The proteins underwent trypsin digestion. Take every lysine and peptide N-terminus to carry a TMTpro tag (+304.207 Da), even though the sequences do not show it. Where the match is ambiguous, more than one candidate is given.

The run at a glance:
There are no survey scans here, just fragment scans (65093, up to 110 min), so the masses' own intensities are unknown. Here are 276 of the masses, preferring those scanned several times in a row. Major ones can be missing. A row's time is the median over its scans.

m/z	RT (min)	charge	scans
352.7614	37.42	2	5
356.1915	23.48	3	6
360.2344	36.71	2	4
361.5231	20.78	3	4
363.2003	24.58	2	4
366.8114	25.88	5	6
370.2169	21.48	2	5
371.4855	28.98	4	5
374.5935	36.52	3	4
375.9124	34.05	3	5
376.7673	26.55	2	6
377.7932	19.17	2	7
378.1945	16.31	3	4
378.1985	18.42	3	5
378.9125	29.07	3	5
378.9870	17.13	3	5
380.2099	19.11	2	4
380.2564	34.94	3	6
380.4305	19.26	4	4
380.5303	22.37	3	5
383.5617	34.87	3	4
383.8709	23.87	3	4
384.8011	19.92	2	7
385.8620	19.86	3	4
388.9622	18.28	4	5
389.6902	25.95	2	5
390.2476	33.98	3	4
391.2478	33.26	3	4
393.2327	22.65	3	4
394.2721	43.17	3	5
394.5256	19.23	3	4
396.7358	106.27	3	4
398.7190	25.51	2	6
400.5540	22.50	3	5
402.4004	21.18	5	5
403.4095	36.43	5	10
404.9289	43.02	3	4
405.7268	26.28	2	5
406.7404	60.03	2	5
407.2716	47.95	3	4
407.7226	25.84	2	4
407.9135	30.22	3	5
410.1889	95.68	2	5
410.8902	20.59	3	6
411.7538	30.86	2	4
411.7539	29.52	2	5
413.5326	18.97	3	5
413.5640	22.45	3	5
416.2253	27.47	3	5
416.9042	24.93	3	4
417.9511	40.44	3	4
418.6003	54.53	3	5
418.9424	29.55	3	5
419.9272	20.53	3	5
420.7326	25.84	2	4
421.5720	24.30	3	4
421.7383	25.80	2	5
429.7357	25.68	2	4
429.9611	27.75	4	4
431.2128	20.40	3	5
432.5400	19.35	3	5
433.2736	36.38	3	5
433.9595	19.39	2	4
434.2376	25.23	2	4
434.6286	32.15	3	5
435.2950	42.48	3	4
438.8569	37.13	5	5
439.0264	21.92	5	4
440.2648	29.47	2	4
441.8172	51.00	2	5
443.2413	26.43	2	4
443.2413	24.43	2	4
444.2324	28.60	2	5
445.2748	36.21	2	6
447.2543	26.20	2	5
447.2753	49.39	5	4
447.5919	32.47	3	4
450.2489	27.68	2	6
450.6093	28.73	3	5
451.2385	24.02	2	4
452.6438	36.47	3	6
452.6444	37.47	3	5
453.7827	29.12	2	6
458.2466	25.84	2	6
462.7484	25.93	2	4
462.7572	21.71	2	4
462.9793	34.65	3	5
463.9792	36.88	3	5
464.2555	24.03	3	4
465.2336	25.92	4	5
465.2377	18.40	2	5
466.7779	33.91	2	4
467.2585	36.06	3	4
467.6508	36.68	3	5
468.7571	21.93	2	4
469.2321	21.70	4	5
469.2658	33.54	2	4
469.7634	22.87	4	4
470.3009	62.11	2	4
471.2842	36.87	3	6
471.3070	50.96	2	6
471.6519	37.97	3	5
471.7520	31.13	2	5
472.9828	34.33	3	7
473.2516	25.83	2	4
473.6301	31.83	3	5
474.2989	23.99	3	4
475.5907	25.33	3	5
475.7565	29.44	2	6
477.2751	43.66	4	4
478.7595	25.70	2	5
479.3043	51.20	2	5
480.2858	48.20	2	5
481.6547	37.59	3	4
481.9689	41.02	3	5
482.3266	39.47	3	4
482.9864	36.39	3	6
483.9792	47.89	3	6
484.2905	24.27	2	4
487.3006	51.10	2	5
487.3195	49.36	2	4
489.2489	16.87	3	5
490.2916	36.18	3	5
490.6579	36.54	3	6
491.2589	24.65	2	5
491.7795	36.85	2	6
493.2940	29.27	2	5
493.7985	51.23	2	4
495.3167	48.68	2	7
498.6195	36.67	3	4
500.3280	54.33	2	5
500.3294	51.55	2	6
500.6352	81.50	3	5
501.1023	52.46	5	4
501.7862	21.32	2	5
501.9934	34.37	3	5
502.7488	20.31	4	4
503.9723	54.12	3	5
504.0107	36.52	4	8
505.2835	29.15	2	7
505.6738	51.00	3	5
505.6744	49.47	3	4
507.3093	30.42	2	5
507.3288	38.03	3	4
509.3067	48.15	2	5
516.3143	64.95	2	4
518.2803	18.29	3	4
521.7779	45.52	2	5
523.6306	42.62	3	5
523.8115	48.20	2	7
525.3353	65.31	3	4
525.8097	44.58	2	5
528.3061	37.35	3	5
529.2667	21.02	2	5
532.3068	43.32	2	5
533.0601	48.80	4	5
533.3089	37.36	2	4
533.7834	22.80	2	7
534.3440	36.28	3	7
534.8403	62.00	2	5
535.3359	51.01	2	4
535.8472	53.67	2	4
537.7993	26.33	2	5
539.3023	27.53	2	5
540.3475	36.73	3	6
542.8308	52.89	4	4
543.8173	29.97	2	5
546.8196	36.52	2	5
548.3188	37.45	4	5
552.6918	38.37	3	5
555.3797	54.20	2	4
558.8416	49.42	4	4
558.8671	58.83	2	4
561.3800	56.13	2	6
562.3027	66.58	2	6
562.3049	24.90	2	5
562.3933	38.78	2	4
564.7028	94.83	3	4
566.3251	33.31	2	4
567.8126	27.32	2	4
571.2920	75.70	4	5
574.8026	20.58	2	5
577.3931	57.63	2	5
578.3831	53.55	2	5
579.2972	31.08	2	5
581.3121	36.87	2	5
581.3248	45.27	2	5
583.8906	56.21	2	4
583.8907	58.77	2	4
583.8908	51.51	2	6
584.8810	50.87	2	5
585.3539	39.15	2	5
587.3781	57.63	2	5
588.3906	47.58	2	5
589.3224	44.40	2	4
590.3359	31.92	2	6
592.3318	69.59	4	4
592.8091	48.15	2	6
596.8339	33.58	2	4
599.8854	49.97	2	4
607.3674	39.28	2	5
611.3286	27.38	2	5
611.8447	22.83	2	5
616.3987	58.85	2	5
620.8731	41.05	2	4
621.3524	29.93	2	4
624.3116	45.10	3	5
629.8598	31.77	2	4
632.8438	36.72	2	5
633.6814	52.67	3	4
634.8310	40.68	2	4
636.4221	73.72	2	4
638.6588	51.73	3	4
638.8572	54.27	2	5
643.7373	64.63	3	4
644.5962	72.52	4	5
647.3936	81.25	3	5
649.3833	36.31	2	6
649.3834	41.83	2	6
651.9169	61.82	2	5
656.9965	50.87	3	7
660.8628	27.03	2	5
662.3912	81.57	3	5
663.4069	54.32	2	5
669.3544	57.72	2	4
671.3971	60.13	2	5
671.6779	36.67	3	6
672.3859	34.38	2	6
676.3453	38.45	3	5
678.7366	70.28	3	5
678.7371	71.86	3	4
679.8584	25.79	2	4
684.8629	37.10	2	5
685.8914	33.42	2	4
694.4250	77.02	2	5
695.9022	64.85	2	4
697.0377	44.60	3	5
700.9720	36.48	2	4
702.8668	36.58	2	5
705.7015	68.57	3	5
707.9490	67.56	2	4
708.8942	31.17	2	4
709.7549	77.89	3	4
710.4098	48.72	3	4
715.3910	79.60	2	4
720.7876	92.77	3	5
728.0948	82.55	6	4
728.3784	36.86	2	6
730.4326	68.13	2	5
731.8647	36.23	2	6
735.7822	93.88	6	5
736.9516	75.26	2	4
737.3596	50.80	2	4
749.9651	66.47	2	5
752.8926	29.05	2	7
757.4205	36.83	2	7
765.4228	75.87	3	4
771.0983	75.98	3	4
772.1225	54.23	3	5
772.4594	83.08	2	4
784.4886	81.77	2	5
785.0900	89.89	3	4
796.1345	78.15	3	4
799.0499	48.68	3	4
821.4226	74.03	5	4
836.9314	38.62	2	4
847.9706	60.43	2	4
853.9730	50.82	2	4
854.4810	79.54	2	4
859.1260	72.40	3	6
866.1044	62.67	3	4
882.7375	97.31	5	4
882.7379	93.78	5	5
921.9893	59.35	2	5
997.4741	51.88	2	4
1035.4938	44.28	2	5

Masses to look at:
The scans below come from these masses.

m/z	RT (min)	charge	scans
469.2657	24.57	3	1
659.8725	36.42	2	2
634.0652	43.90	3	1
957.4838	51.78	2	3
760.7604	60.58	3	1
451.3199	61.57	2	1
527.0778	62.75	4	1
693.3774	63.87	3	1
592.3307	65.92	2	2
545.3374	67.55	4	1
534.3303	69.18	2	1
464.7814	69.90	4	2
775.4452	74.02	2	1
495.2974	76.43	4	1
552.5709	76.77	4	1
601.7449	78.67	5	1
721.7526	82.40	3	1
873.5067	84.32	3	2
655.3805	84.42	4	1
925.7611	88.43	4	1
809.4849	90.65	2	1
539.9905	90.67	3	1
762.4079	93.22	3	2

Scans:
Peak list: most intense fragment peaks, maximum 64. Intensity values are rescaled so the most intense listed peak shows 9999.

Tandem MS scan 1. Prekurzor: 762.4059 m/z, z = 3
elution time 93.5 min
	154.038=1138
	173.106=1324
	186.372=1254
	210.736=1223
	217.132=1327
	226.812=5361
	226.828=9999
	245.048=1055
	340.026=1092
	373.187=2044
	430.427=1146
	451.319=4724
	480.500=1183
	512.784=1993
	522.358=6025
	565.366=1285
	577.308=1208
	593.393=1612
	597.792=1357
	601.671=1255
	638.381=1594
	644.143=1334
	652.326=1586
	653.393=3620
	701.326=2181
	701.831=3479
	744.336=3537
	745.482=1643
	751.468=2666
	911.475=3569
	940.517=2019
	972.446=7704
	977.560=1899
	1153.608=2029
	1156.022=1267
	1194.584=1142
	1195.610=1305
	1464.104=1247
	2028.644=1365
Rank 1: unassigned

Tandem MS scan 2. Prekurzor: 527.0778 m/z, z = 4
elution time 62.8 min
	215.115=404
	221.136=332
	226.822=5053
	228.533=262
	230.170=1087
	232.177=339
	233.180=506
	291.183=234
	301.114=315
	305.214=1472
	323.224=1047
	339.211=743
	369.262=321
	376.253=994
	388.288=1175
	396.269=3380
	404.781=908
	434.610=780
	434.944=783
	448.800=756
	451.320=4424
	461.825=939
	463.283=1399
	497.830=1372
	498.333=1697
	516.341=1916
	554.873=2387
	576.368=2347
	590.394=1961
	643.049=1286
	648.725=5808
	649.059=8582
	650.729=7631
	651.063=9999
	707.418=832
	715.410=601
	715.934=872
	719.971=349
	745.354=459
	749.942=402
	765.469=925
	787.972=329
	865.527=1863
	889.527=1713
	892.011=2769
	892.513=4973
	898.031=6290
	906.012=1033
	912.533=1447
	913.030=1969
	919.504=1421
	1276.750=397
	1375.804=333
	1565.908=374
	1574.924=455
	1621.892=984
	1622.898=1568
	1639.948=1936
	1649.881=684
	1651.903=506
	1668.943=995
Rank 1: ASLVEDFKKR (confident)
Annotation: 396.269 y4 3+ | 576.368 b3 | 590.394 y2-NH3 | 865.527 y9 2+ | 305.214 cleaved tag | 919.504 b6 | 463.283 b2 | 376.253 b1 | 765.469 y7 2+ | 715.934 y6 2+ | 707.418 y6-NH3 2+ | 434.944 y5 3+ iso1 | 434.610 y5 3+ | 749.942 b8 2+

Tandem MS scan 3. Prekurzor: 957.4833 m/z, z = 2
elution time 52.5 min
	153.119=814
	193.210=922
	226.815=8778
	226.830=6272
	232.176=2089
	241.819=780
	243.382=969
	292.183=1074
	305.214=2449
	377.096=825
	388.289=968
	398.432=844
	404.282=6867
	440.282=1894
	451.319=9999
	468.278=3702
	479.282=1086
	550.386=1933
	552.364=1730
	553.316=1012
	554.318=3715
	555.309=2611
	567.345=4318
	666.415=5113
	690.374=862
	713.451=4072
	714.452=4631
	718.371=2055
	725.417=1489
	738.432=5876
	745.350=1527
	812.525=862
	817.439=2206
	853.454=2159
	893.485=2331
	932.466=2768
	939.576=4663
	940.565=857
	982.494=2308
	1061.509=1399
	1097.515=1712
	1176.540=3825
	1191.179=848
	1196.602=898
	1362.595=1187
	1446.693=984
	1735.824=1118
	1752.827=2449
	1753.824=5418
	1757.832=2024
Rank 1: YSYVDEN[Deamidated]GETK (confident)
Annotation: 451.319 y1 | 738.432 y4 | 1176.540 b7 | 468.278 b1 | 932.466 b5 | 555.309 b2 | 305.214 cleaved tag | 982.494 y6 | 817.439 b4 | 853.454 y5 | 718.371 b3 | 440.282 a1 | 552.364 y2 | 1097.515 y7 | 1061.509 b6 | 1362.595 b9 | 1446.693 y10 | 1196.602 y8 | 690.374 a3

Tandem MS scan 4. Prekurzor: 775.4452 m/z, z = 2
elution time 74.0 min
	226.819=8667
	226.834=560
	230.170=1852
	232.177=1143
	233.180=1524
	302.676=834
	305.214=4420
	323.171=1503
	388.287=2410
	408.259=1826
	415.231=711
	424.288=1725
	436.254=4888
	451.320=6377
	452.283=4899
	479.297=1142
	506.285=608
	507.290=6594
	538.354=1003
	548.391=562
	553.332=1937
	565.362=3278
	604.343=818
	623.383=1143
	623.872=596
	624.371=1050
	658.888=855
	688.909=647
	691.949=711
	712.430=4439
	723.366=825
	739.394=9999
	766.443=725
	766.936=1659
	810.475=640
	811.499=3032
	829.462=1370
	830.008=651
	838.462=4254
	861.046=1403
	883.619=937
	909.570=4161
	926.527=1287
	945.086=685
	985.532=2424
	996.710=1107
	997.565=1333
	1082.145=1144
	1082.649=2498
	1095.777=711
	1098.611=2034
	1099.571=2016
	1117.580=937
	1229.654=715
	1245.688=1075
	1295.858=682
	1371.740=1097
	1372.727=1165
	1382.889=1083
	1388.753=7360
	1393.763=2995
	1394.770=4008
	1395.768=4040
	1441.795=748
Rank 1: FTADVFNK (confident)
Annotation: 739.394 b4 | 451.320 y1 | 452.283 b1 | 712.430 y3 | 305.214 cleaved tag | 838.462 b5 | 565.362 y2 | 811.499 y4 | 985.532 b6 | 1098.611 y7 | 1099.571 b7 | 553.332 b2 | 424.288 a1 | 766.936 p-NH3 2+ | 997.565 y6 | 926.527 y5 | 624.371 b3 | 766.443 p-H2O 2+
Probably mixed in: MAPPQISAEVLKK (3+, m/z 775.48): 507.290 b2 | 604.343 b3 | 829.462 b5 | 883.619 y2 | 996.710 y3 | 1095.777 y4 | 1229.654 b9 | 1295.858 y6 | 1382.889 y7 | 1441.795 b11

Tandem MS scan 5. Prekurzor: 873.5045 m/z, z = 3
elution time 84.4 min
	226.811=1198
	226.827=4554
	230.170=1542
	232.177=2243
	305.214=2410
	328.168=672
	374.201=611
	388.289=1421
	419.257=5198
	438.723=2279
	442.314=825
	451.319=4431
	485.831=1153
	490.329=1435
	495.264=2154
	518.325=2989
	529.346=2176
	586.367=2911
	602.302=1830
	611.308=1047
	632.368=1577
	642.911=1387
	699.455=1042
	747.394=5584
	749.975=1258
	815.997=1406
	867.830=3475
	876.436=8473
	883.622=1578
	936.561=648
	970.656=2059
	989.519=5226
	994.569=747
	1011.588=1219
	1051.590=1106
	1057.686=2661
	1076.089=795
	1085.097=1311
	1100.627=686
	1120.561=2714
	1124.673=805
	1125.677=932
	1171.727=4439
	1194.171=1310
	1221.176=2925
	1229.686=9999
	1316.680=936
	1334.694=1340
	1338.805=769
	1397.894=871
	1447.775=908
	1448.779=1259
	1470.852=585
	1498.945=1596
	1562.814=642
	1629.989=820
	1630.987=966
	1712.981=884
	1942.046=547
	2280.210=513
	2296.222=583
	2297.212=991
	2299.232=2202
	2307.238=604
Rank 1: NVNDELMTLLNSSKK (confident)
Annotation: 876.436 b5 | 747.394 b4 | 989.519 b6 | 419.257 b1 | 1171.727 y5 | 451.319 y1 | 867.830 p-NH3 3+ | 518.325 b2 | 586.367 y5 2+ | 1120.561 b7 | 1057.686 y4 | 305.214 cleaved tag | 529.346 y4 2+ | 970.656 y3 | 1498.945 y8 | 883.622 y2 | 632.368 b3 | 490.329 a2 | 642.911 y6 2+ | 1334.694 b9 | 1448.779 b10 iso1 | 749.975 y8 2+ | 485.831 y3 2+ | 699.455 y7 2+ | 1630.987 y9 iso1 | 1316.680 b9-H2O | 1447.775 b10 | 1397.894 y7 | 442.314 y2 2+ | 1629.989 y9 | 1076.089 b14-NH3 2+ | 1100.627 y14 2+ | 936.561 y11 2+

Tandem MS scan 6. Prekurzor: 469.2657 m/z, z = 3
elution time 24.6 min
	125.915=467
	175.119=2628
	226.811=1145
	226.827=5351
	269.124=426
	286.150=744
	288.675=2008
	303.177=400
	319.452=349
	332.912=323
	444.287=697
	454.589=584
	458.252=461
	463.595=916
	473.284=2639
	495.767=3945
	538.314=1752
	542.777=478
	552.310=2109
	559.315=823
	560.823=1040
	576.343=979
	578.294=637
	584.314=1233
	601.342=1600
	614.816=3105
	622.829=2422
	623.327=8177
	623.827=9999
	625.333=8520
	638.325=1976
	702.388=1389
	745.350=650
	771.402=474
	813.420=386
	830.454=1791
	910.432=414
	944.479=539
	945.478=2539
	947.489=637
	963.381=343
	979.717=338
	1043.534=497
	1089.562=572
Rank 1: RDQTQGLQR (confident)
Annotation: 495.767 b6 2+ | 473.284 y4 | 175.119 y1 | 945.478 y8 | 552.310 b7 2+ | 288.675 b2 2+ | 830.454 y7 | 601.342 y5 | 702.388 y6 | 584.314 y5-NH3 | 576.343 b2 | 463.595 p-NH3 3+ | 559.315 b2-NH3 | 286.150 y2-NH3 | 458.252 b5-H2O 2+ | 303.177 y2 | 813.420 y7-NH3

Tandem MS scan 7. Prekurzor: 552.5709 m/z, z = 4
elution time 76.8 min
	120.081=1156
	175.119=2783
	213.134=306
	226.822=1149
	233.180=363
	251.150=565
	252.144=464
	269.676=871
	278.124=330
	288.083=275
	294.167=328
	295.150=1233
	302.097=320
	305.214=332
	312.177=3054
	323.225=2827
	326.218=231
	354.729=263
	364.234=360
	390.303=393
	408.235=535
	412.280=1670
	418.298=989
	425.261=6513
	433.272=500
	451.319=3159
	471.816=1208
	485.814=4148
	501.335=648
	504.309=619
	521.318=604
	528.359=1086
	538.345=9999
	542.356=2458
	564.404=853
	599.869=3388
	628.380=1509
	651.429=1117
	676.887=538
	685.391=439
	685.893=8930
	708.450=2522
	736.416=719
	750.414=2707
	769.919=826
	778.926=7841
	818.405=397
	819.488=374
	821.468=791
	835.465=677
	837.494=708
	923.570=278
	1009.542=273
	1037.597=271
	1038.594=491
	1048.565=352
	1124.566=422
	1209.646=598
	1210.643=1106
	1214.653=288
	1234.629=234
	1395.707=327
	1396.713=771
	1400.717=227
Rank 1: not identified

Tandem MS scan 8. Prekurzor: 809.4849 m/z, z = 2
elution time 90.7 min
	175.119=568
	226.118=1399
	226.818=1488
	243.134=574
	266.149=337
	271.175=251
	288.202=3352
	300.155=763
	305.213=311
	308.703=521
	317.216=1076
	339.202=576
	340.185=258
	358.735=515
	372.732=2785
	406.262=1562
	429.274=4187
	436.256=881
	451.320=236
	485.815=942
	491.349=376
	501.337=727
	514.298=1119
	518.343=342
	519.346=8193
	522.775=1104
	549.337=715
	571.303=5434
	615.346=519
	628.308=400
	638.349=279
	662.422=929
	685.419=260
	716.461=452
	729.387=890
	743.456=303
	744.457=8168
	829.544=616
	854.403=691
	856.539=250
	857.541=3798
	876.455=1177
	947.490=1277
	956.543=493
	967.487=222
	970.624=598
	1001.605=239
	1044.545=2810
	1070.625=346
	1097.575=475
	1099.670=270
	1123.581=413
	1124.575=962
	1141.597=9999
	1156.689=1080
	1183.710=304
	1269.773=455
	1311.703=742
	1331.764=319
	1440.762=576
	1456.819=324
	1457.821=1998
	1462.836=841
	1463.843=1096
Rank 1: MILPLEITDLR (fairly confident)
Annotation: 288.202 y2 | 662.422 b3 | 436.256 b1 | 549.337 b2 | 175.119 y1 | 956.543 y8 | 305.213 cleaved tag | 271.175 y2-NH3 | 1001.605 b6

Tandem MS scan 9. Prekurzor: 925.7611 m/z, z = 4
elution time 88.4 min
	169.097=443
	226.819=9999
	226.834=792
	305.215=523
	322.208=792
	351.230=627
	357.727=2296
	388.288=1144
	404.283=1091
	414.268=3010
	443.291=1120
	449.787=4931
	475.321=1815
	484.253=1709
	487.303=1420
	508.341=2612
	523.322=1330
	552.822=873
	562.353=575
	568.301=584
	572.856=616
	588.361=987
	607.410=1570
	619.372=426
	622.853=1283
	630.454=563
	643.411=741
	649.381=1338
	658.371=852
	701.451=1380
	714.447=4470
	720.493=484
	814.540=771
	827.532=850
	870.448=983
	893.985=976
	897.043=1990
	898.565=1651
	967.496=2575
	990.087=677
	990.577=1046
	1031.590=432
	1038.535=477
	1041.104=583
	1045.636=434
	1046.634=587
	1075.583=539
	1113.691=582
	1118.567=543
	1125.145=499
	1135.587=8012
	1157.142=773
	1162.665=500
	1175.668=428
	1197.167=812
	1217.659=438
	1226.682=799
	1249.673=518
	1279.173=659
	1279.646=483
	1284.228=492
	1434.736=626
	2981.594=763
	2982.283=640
Rank 1: VAPAALAFVSEKGETSVGELPAPGSLYFQR (confident)
Annotation: 1135.587 y10 | 714.447 b5 | 967.496 y8 | 897.043 b12 2+ | 475.321 b2 | 484.253 y8 2+ | 898.565 b7 | 649.381 int. SEK | 404.283 b1 | 870.448 y7 | 827.532 b6 | 1226.682 b19 2+ | 643.411 b4 | 1434.736 y13 | 568.301 y10 2+ | 1118.567 y10-NH3 | 305.215 cleaved tag | 1125.145 b17-NH3 2+ | 1038.535 y9 | 1045.636 b8 | 1031.590 b15-H2O 2+ | 619.372 int. EKG

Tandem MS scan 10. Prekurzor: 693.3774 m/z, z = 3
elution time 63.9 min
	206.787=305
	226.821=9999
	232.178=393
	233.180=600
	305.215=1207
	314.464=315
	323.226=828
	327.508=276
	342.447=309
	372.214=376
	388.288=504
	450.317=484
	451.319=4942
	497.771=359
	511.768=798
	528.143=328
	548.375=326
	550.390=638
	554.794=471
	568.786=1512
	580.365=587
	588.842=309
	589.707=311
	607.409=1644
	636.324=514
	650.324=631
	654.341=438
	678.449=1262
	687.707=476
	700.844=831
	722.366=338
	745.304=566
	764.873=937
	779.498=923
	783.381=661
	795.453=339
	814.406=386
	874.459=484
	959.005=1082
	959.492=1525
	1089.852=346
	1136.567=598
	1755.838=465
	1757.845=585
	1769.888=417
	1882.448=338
Rank 1: RMPAMMNYTAGVK (confident)
Annotation: 451.319 y1 | 607.409 y3 | 568.786 b7 2+ | 678.449 y4 | 305.215 cleaved tag | 764.873 b11 2+ | 779.498 y5 | 700.844 b9 2+ | 511.768 b6 2+ | 550.390 y2 | 650.324 b8 2+ | 1136.567 b7 | 874.459 b5-NH3 | 687.707 p-NH3 3+ | 814.406 b12 2+ | 372.214 b4-NH3 2+

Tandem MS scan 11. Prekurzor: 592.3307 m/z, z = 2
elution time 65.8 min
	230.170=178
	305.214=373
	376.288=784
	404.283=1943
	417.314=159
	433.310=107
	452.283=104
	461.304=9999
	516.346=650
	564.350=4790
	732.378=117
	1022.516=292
Rank 1: FPFAANGR (tentative)
Annotation: 305.214 cleaved tag | 732.378 y7 | 452.283 b1

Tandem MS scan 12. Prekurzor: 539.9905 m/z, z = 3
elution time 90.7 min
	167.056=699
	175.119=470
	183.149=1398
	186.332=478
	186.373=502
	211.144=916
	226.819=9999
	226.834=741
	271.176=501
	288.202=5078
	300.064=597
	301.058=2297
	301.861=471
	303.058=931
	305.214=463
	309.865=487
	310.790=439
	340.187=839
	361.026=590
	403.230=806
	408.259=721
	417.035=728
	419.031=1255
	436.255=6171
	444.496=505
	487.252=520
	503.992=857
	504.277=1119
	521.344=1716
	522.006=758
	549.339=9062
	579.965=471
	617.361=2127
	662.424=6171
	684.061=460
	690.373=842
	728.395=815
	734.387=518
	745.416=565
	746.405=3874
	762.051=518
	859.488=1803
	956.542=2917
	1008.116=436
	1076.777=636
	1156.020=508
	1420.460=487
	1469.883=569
The same neutral mass as scan 8, at another charge and at about the same time. Recurring here: that scan's b1, b2, b3, y1, y2 and y8.
Rank 1: MILPLEITDLR (confident)
Annotation: 549.339 b2 | 436.255 b1 | 662.424 b3 | 288.202 y2 | 746.405 y6 | 956.542 y8 | 617.361 y5 | 859.488 y7 | 521.344 a2 | 183.149 int. LP-CO | 504.277 y4 | 211.144 int. LP | 340.187 int. PLE | 728.395 y6-H2O | 403.230 y3 | 408.259 a1 | 487.252 y4-NH3 | 271.176 y2-NH3 | 175.119 y1 | 305.214 cleaved tag

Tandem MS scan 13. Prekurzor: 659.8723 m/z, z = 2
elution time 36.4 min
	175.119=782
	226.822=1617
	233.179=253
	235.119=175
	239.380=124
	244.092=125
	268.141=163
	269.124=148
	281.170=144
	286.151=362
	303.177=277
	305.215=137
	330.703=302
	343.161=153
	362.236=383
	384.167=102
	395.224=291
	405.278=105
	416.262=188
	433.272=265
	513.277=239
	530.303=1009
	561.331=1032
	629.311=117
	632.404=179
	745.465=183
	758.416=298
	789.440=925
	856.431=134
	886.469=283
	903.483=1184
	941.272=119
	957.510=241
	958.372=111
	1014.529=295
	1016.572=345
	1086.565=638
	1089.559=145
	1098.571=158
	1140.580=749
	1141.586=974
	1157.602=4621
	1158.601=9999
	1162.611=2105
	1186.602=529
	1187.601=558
Rank 1: GAQVENIQR (confident)
Annotation: 903.483 b6 | 561.331 b3 | 530.303 y4 | 789.440 b5 | 175.119 y1 | 362.236 b1 | 286.151 y2-NH3 | 1016.572 b7 | 758.416 y6 | 886.469 y7 | 303.177 y2 | 433.272 b2 | 957.510 y8 | 513.277 y4-NH3 | 416.262 y3 | 343.161 int. VEN | 305.215 cleaved tag | 405.278 a2

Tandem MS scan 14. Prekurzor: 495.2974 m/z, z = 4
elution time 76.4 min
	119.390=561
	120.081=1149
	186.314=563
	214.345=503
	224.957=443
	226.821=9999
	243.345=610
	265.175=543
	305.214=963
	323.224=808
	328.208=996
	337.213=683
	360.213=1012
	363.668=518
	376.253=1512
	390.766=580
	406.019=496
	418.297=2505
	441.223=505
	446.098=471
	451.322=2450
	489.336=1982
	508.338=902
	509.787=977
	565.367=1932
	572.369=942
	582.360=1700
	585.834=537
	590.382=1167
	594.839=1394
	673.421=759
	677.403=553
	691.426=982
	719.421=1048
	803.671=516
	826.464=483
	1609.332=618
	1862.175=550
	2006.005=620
Rank 1: ALTTVGIIEGHMK (confident)
Annotation: 451.322 y1 | 489.336 b2 | 582.360 y2 | 376.253 b1 | 594.839 y8 2+ | 590.382 b3 | 719.421 y3 | 360.213 y3 2+ | 691.426 b4 | 509.787 y6 2+ | 305.214 cleaved tag | 572.369 b3-H2O | 673.421 b4-H2O | 585.834 y8-H2O 2+

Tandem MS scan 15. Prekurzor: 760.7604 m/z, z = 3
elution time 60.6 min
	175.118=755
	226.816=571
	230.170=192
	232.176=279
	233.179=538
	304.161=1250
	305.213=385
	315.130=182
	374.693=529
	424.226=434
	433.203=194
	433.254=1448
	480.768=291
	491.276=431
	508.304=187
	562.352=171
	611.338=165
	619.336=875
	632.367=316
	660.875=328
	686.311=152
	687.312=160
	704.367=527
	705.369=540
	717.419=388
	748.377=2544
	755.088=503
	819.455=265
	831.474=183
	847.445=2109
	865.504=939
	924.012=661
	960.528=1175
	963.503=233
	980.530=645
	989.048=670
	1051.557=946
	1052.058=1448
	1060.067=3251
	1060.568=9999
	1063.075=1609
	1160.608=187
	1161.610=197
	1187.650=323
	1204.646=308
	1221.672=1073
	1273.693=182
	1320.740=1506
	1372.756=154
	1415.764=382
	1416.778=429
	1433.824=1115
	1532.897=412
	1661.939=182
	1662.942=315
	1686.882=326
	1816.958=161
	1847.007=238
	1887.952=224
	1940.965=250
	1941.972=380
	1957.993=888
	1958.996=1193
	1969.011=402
Rank 1: EGQEVIVQIDKEER (confident)
Annotation: 748.377 b4 | 847.445 b5 | 1320.740 y8 | 433.254 y4 2+ | 304.161 y2 | 960.528 b6 | 1433.824 y9 | 1221.672 y7 | 865.504 y4 | 619.336 b3 | 175.118 y1 | 924.012 y13 2+ | 980.530 y5 | 755.088 p-NH3 3+ | 491.276 b2 | 1416.778 b10 iso1 | 1532.897 y10 | 717.419 y9 2+ | 305.213 cleaved tag | 1415.764 b10 | 660.875 y8 2+ | 1187.650 b8 | 1662.942 y11 iso1 | 1204.646 y7-NH3 | 819.455 a5 | 1847.007 y13 | 963.503 y5-NH3 | 433.203 y3 | 831.474 y11 2+ | 1661.939 y11 | 315.130 int. GQE | 562.352 int. KE | 611.338 y7 2+

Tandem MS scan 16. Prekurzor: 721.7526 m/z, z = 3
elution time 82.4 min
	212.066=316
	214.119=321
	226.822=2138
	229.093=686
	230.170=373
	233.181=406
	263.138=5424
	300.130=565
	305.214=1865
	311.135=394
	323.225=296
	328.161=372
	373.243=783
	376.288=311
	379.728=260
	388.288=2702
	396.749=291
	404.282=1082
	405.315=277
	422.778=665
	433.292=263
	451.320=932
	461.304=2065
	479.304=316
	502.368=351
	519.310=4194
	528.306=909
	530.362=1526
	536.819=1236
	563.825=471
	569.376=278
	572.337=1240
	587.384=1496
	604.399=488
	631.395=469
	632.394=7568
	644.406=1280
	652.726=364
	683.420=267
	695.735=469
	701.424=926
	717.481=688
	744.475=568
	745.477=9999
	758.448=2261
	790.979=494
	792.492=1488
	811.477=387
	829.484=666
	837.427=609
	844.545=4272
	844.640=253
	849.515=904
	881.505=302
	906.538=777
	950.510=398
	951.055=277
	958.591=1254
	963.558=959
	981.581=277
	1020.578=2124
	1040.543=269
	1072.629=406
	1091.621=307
Rank 1: VDILVNNAGGGGPKPF (confident)
Annotation: 745.477 b4 | 632.394 b3 | 263.138 y2 | 844.545 b5 | 519.310 b2 | 1020.578 y8 | 305.214 cleaved tag | 530.362 int. PK | 587.384 int. GPK | 792.492 y4 | 644.406 int. GGPK | 958.591 b6 | 404.282 b1 | 963.558 y7 | 849.515 y5 | 906.538 y6 | 717.481 a4 | 229.093 int. NN | 300.130 int. NNA | 604.399 a3 | 1072.629 b7 | 328.161 int. VNN | 502.368 int. PK-CO | 214.119 int. VN | 376.288 a1 | 1091.621 y9 | 396.749 y4 2+ | 951.055 b14 2+

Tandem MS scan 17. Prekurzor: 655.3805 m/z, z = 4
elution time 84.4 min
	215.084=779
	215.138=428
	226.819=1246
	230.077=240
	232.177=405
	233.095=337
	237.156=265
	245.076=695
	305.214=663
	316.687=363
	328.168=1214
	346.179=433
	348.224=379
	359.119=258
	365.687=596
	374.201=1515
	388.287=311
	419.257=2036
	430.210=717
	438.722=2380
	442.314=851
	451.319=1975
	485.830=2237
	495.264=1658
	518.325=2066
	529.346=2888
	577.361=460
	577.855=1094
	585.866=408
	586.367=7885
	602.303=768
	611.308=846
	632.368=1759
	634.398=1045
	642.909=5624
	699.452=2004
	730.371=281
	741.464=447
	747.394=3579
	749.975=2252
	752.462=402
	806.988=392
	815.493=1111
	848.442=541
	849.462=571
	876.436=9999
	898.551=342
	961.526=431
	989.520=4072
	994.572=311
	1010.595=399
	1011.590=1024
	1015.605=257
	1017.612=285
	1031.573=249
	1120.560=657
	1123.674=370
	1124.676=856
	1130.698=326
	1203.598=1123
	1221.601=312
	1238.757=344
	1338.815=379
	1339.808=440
The same neutral mass as scan 5, at another charge and at about the same time. Recurring here: scan 5's y1, y2 2+, y3 2+, y4 2+, y5 2+, y6 2+, y7 2+ and y8 2+.
Rank 1: NVNDELMTLLNSSKK (confident)
Annotation: 876.436 b5 | 586.367 y5 2+ | 642.909 y6 2+ | 989.520 b6 | 747.394 b4 | 529.346 y4 2+ | 749.975 y8 2+ | 485.830 y3 2+ | 518.325 b2 | 419.257 b1 | 699.452 y7 2+ | 451.319 y1 | 632.368 b3 | 328.168 int. LMT-H2O | 1203.598 b8-H2O | 815.493 y9 2+ | 577.855 y5-NH3 2+ | 634.398 y6-NH3 2+ | 442.314 y2 2+ | 215.084 int. MT-H2O | 245.076 int. DE | 305.214 cleaved tag | 1120.560 b7 | 848.442 a5 | 577.361 y5-H2O 2+ | 741.464 y8-NH3 2+ | 346.179 int. LMT | 961.526 a6 | 215.138 int. TL | 806.988 y9-NH3 2+ | 233.095 int. MT | 1221.601 b8 | 730.371 b4-NH3 | 359.119 int. NDE | 230.077 int. ND

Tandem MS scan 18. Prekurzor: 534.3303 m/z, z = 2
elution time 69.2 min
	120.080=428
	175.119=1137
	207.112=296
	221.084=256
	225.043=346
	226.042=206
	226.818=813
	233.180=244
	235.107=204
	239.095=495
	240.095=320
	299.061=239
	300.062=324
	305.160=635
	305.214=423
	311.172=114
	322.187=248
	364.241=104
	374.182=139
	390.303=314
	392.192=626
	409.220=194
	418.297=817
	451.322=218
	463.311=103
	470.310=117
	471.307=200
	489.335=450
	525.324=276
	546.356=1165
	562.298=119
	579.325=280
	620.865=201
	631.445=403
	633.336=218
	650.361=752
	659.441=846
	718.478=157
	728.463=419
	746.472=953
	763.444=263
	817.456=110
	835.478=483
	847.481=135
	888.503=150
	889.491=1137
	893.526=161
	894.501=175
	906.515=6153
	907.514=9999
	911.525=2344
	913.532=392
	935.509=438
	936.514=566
Rank 1: IAGLSFR (confident)
Annotation: 546.356 b3 | 175.119 y1 | 746.472 b5 | 659.441 b4 | 418.297 b1 | 650.361 y6 | 305.160 y2-NH3 | 392.192 y3-NH3 | 489.335 b2 | 120.080 imm. F | 305.214 cleaved tag | 728.463 b5-H2O | 631.445 a4 | 390.303 a1 | 579.325 y5 | 525.324 p-H2O 2+ | 322.187 y2 | 633.336 y6-NH3 | 409.220 y3 | 718.478 a5 | 562.298 y5-NH3

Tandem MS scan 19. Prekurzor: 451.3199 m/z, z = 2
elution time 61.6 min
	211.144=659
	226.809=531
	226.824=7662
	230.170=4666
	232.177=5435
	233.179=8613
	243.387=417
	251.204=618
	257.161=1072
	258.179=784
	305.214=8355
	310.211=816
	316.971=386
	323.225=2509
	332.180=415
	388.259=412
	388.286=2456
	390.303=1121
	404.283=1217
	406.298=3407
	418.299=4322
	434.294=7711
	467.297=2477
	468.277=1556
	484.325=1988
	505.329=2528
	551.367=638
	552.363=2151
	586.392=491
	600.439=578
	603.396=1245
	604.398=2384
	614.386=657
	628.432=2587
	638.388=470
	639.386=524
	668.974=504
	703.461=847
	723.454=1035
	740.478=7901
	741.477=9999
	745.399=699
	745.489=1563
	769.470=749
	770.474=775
Rank 1: no peptide assigned

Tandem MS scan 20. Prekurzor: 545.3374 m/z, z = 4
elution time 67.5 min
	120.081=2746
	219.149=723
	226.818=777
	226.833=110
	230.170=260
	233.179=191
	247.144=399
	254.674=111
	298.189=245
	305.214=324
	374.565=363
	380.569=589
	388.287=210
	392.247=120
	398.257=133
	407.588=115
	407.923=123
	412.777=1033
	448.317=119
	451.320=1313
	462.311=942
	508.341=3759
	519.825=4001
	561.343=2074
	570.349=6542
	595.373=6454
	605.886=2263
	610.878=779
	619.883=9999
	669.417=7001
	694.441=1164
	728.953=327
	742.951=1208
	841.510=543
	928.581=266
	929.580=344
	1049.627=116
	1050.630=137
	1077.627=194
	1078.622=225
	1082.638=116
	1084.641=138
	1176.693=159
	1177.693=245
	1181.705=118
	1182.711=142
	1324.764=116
Rank 1: SKVDTVVFVSGK (confident)
Annotation: 619.883 b6 2+ | 669.417 b7 2+ | 570.349 b5 2+ | 595.373 y3 | 519.825 b4 2+ | 508.341 y2 | 120.081 imm. F | 561.343 b5-H2O 2+ | 451.320 y1 | 742.951 b8 2+ | 694.441 y4 | 412.777 b2 2+ | 462.311 b3 2+ | 610.878 b6-H2O 2+ | 219.149 int. VF-CO | 841.510 y5 | 247.144 int. VF | 305.214 cleaved tag | 298.189 y3 2+ | 392.247 b1 | 254.674 y2 2+

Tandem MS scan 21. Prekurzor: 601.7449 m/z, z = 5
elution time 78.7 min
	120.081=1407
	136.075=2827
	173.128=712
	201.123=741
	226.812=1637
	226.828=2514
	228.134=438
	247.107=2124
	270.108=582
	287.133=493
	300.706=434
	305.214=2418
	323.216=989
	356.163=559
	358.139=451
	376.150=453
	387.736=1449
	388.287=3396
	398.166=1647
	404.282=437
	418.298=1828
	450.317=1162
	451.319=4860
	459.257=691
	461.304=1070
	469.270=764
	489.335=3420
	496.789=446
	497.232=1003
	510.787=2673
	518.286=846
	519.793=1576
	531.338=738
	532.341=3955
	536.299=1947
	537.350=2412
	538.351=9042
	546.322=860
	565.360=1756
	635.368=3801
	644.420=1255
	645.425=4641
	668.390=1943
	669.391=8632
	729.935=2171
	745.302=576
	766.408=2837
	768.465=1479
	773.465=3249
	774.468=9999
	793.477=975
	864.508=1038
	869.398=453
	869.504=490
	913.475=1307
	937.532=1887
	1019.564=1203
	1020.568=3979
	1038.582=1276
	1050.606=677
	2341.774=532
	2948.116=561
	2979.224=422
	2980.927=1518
Rank 1: GSSVMFLKPGDQVSVADLNK (confident)
Annotation: 451.319 y1 | 635.368 b4 | 766.408 b5 | 305.214 cleaved tag | 729.935 b8 2+ | 536.299 b3 | 565.360 y2 | 120.081 imm. F | 913.475 b6 | 864.508 y5 | 793.477 y4 | 518.286 b3-H2O | 1050.606 y7
Probably mixed in: LNLEYTVMSK (3+, m/z 602.68): 532.341 b2 | 538.351 y2 | 645.425 b3 | 669.391 y3 | 768.465 y4 | 774.468 b4 | 869.504 y5 | 937.532 b5 | 1038.582 b6

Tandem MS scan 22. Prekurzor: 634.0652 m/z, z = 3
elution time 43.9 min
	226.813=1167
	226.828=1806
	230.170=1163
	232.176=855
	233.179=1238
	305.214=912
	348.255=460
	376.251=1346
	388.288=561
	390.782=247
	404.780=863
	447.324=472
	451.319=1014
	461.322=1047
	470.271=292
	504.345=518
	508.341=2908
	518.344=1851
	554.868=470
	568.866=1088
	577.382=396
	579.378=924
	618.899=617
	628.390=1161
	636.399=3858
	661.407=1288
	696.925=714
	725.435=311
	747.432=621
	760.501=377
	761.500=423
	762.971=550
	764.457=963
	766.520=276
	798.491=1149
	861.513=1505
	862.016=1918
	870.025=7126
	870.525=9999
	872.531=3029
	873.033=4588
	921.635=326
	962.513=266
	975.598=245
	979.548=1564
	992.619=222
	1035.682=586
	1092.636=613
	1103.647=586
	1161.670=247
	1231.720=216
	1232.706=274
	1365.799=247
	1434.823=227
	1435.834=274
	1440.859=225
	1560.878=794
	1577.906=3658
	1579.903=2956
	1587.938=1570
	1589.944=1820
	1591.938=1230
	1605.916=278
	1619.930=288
Rank 1: AKLNTQGAGK (confident)
Annotation: 636.399 y4 | 508.341 y2 | 518.344 b4 2+ | 979.548 y7 | 376.251 b1 | 661.407 b7 2+ | 628.390 p-NH3 3+ | 568.866 b5 2+ | 461.322 b3 2+ | 451.319 y1 | 764.457 y5 | 579.378 y3 | 305.214 cleaved tag | 404.780 b2 2+ | 696.925 b8 2+ | 747.432 y5-NH3 | 1092.636 y8 | 1035.682 b4 | 762.971 y9 2+ | 348.255 a1 | 921.635 b3 | 725.435 b9 2+ | 962.513 y7-NH3

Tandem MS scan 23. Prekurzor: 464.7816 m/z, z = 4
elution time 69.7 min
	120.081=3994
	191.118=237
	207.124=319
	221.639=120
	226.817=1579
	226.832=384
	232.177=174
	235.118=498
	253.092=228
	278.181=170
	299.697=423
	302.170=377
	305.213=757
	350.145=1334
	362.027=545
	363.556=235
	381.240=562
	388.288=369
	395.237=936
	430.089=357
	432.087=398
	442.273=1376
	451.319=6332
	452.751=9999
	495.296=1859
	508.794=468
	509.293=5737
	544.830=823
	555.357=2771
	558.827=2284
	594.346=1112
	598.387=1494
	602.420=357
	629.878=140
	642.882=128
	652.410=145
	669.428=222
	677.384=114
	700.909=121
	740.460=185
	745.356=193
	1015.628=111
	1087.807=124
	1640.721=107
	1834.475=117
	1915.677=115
Rank 1: HLPHDLVAAFK (confident)
Annotation: 452.751 b5 2+ | 451.319 y1 | 509.293 b6 2+ | 120.081 imm. F | 555.357 b2 | 558.827 b7 2+ | 598.387 y2 | 442.273 b1 | 350.145 int. PHD | 594.346 b8 2+ | 395.237 b4 2+ | 305.213 cleaved tag | 235.118 int. PH | 299.697 y2 2+ | 302.170 b5 3+ | 207.124 int. PH-CO | 253.092 int. HD | 669.428 y3 | 740.460 y4 | 278.181 b2 2+ | 652.410 b3 | 221.639 b1 2+

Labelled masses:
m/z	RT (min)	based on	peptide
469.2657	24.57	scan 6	RDQTQGLQR
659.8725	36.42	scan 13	GAQVENIQR
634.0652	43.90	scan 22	AKLNTQGAGK
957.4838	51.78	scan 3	YSYVDEN[Deamidated]GETK
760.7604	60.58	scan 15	EGQEVIVQIDKEER
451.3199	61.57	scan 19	unknown
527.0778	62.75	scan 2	ASLVEDFKKR
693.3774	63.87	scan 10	RMPAMMNYTAGVK
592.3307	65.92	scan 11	FPFAANGR (uncertain)
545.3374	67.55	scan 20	SKVDTVVFVSGK
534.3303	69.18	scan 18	IAGLSFR
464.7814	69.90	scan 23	HLPHDLVAAFK
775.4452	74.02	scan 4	FTADVFNK
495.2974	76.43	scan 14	ALTTVGIIEGHMK
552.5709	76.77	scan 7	unknown
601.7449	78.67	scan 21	GSSVMFLKPGDQVSVADLNK
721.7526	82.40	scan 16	VDILVNNAGGGGPKPF
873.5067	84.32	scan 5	NVNDELMTLLNSSKK
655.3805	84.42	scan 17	NVNDELMTLLNSSKK
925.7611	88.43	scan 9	VAPAALAFVSEKGETSVGELPAPGSLYFQR
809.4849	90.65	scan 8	MILPLEITDLR
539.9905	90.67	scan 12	MILPLEITDLR
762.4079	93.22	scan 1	unknown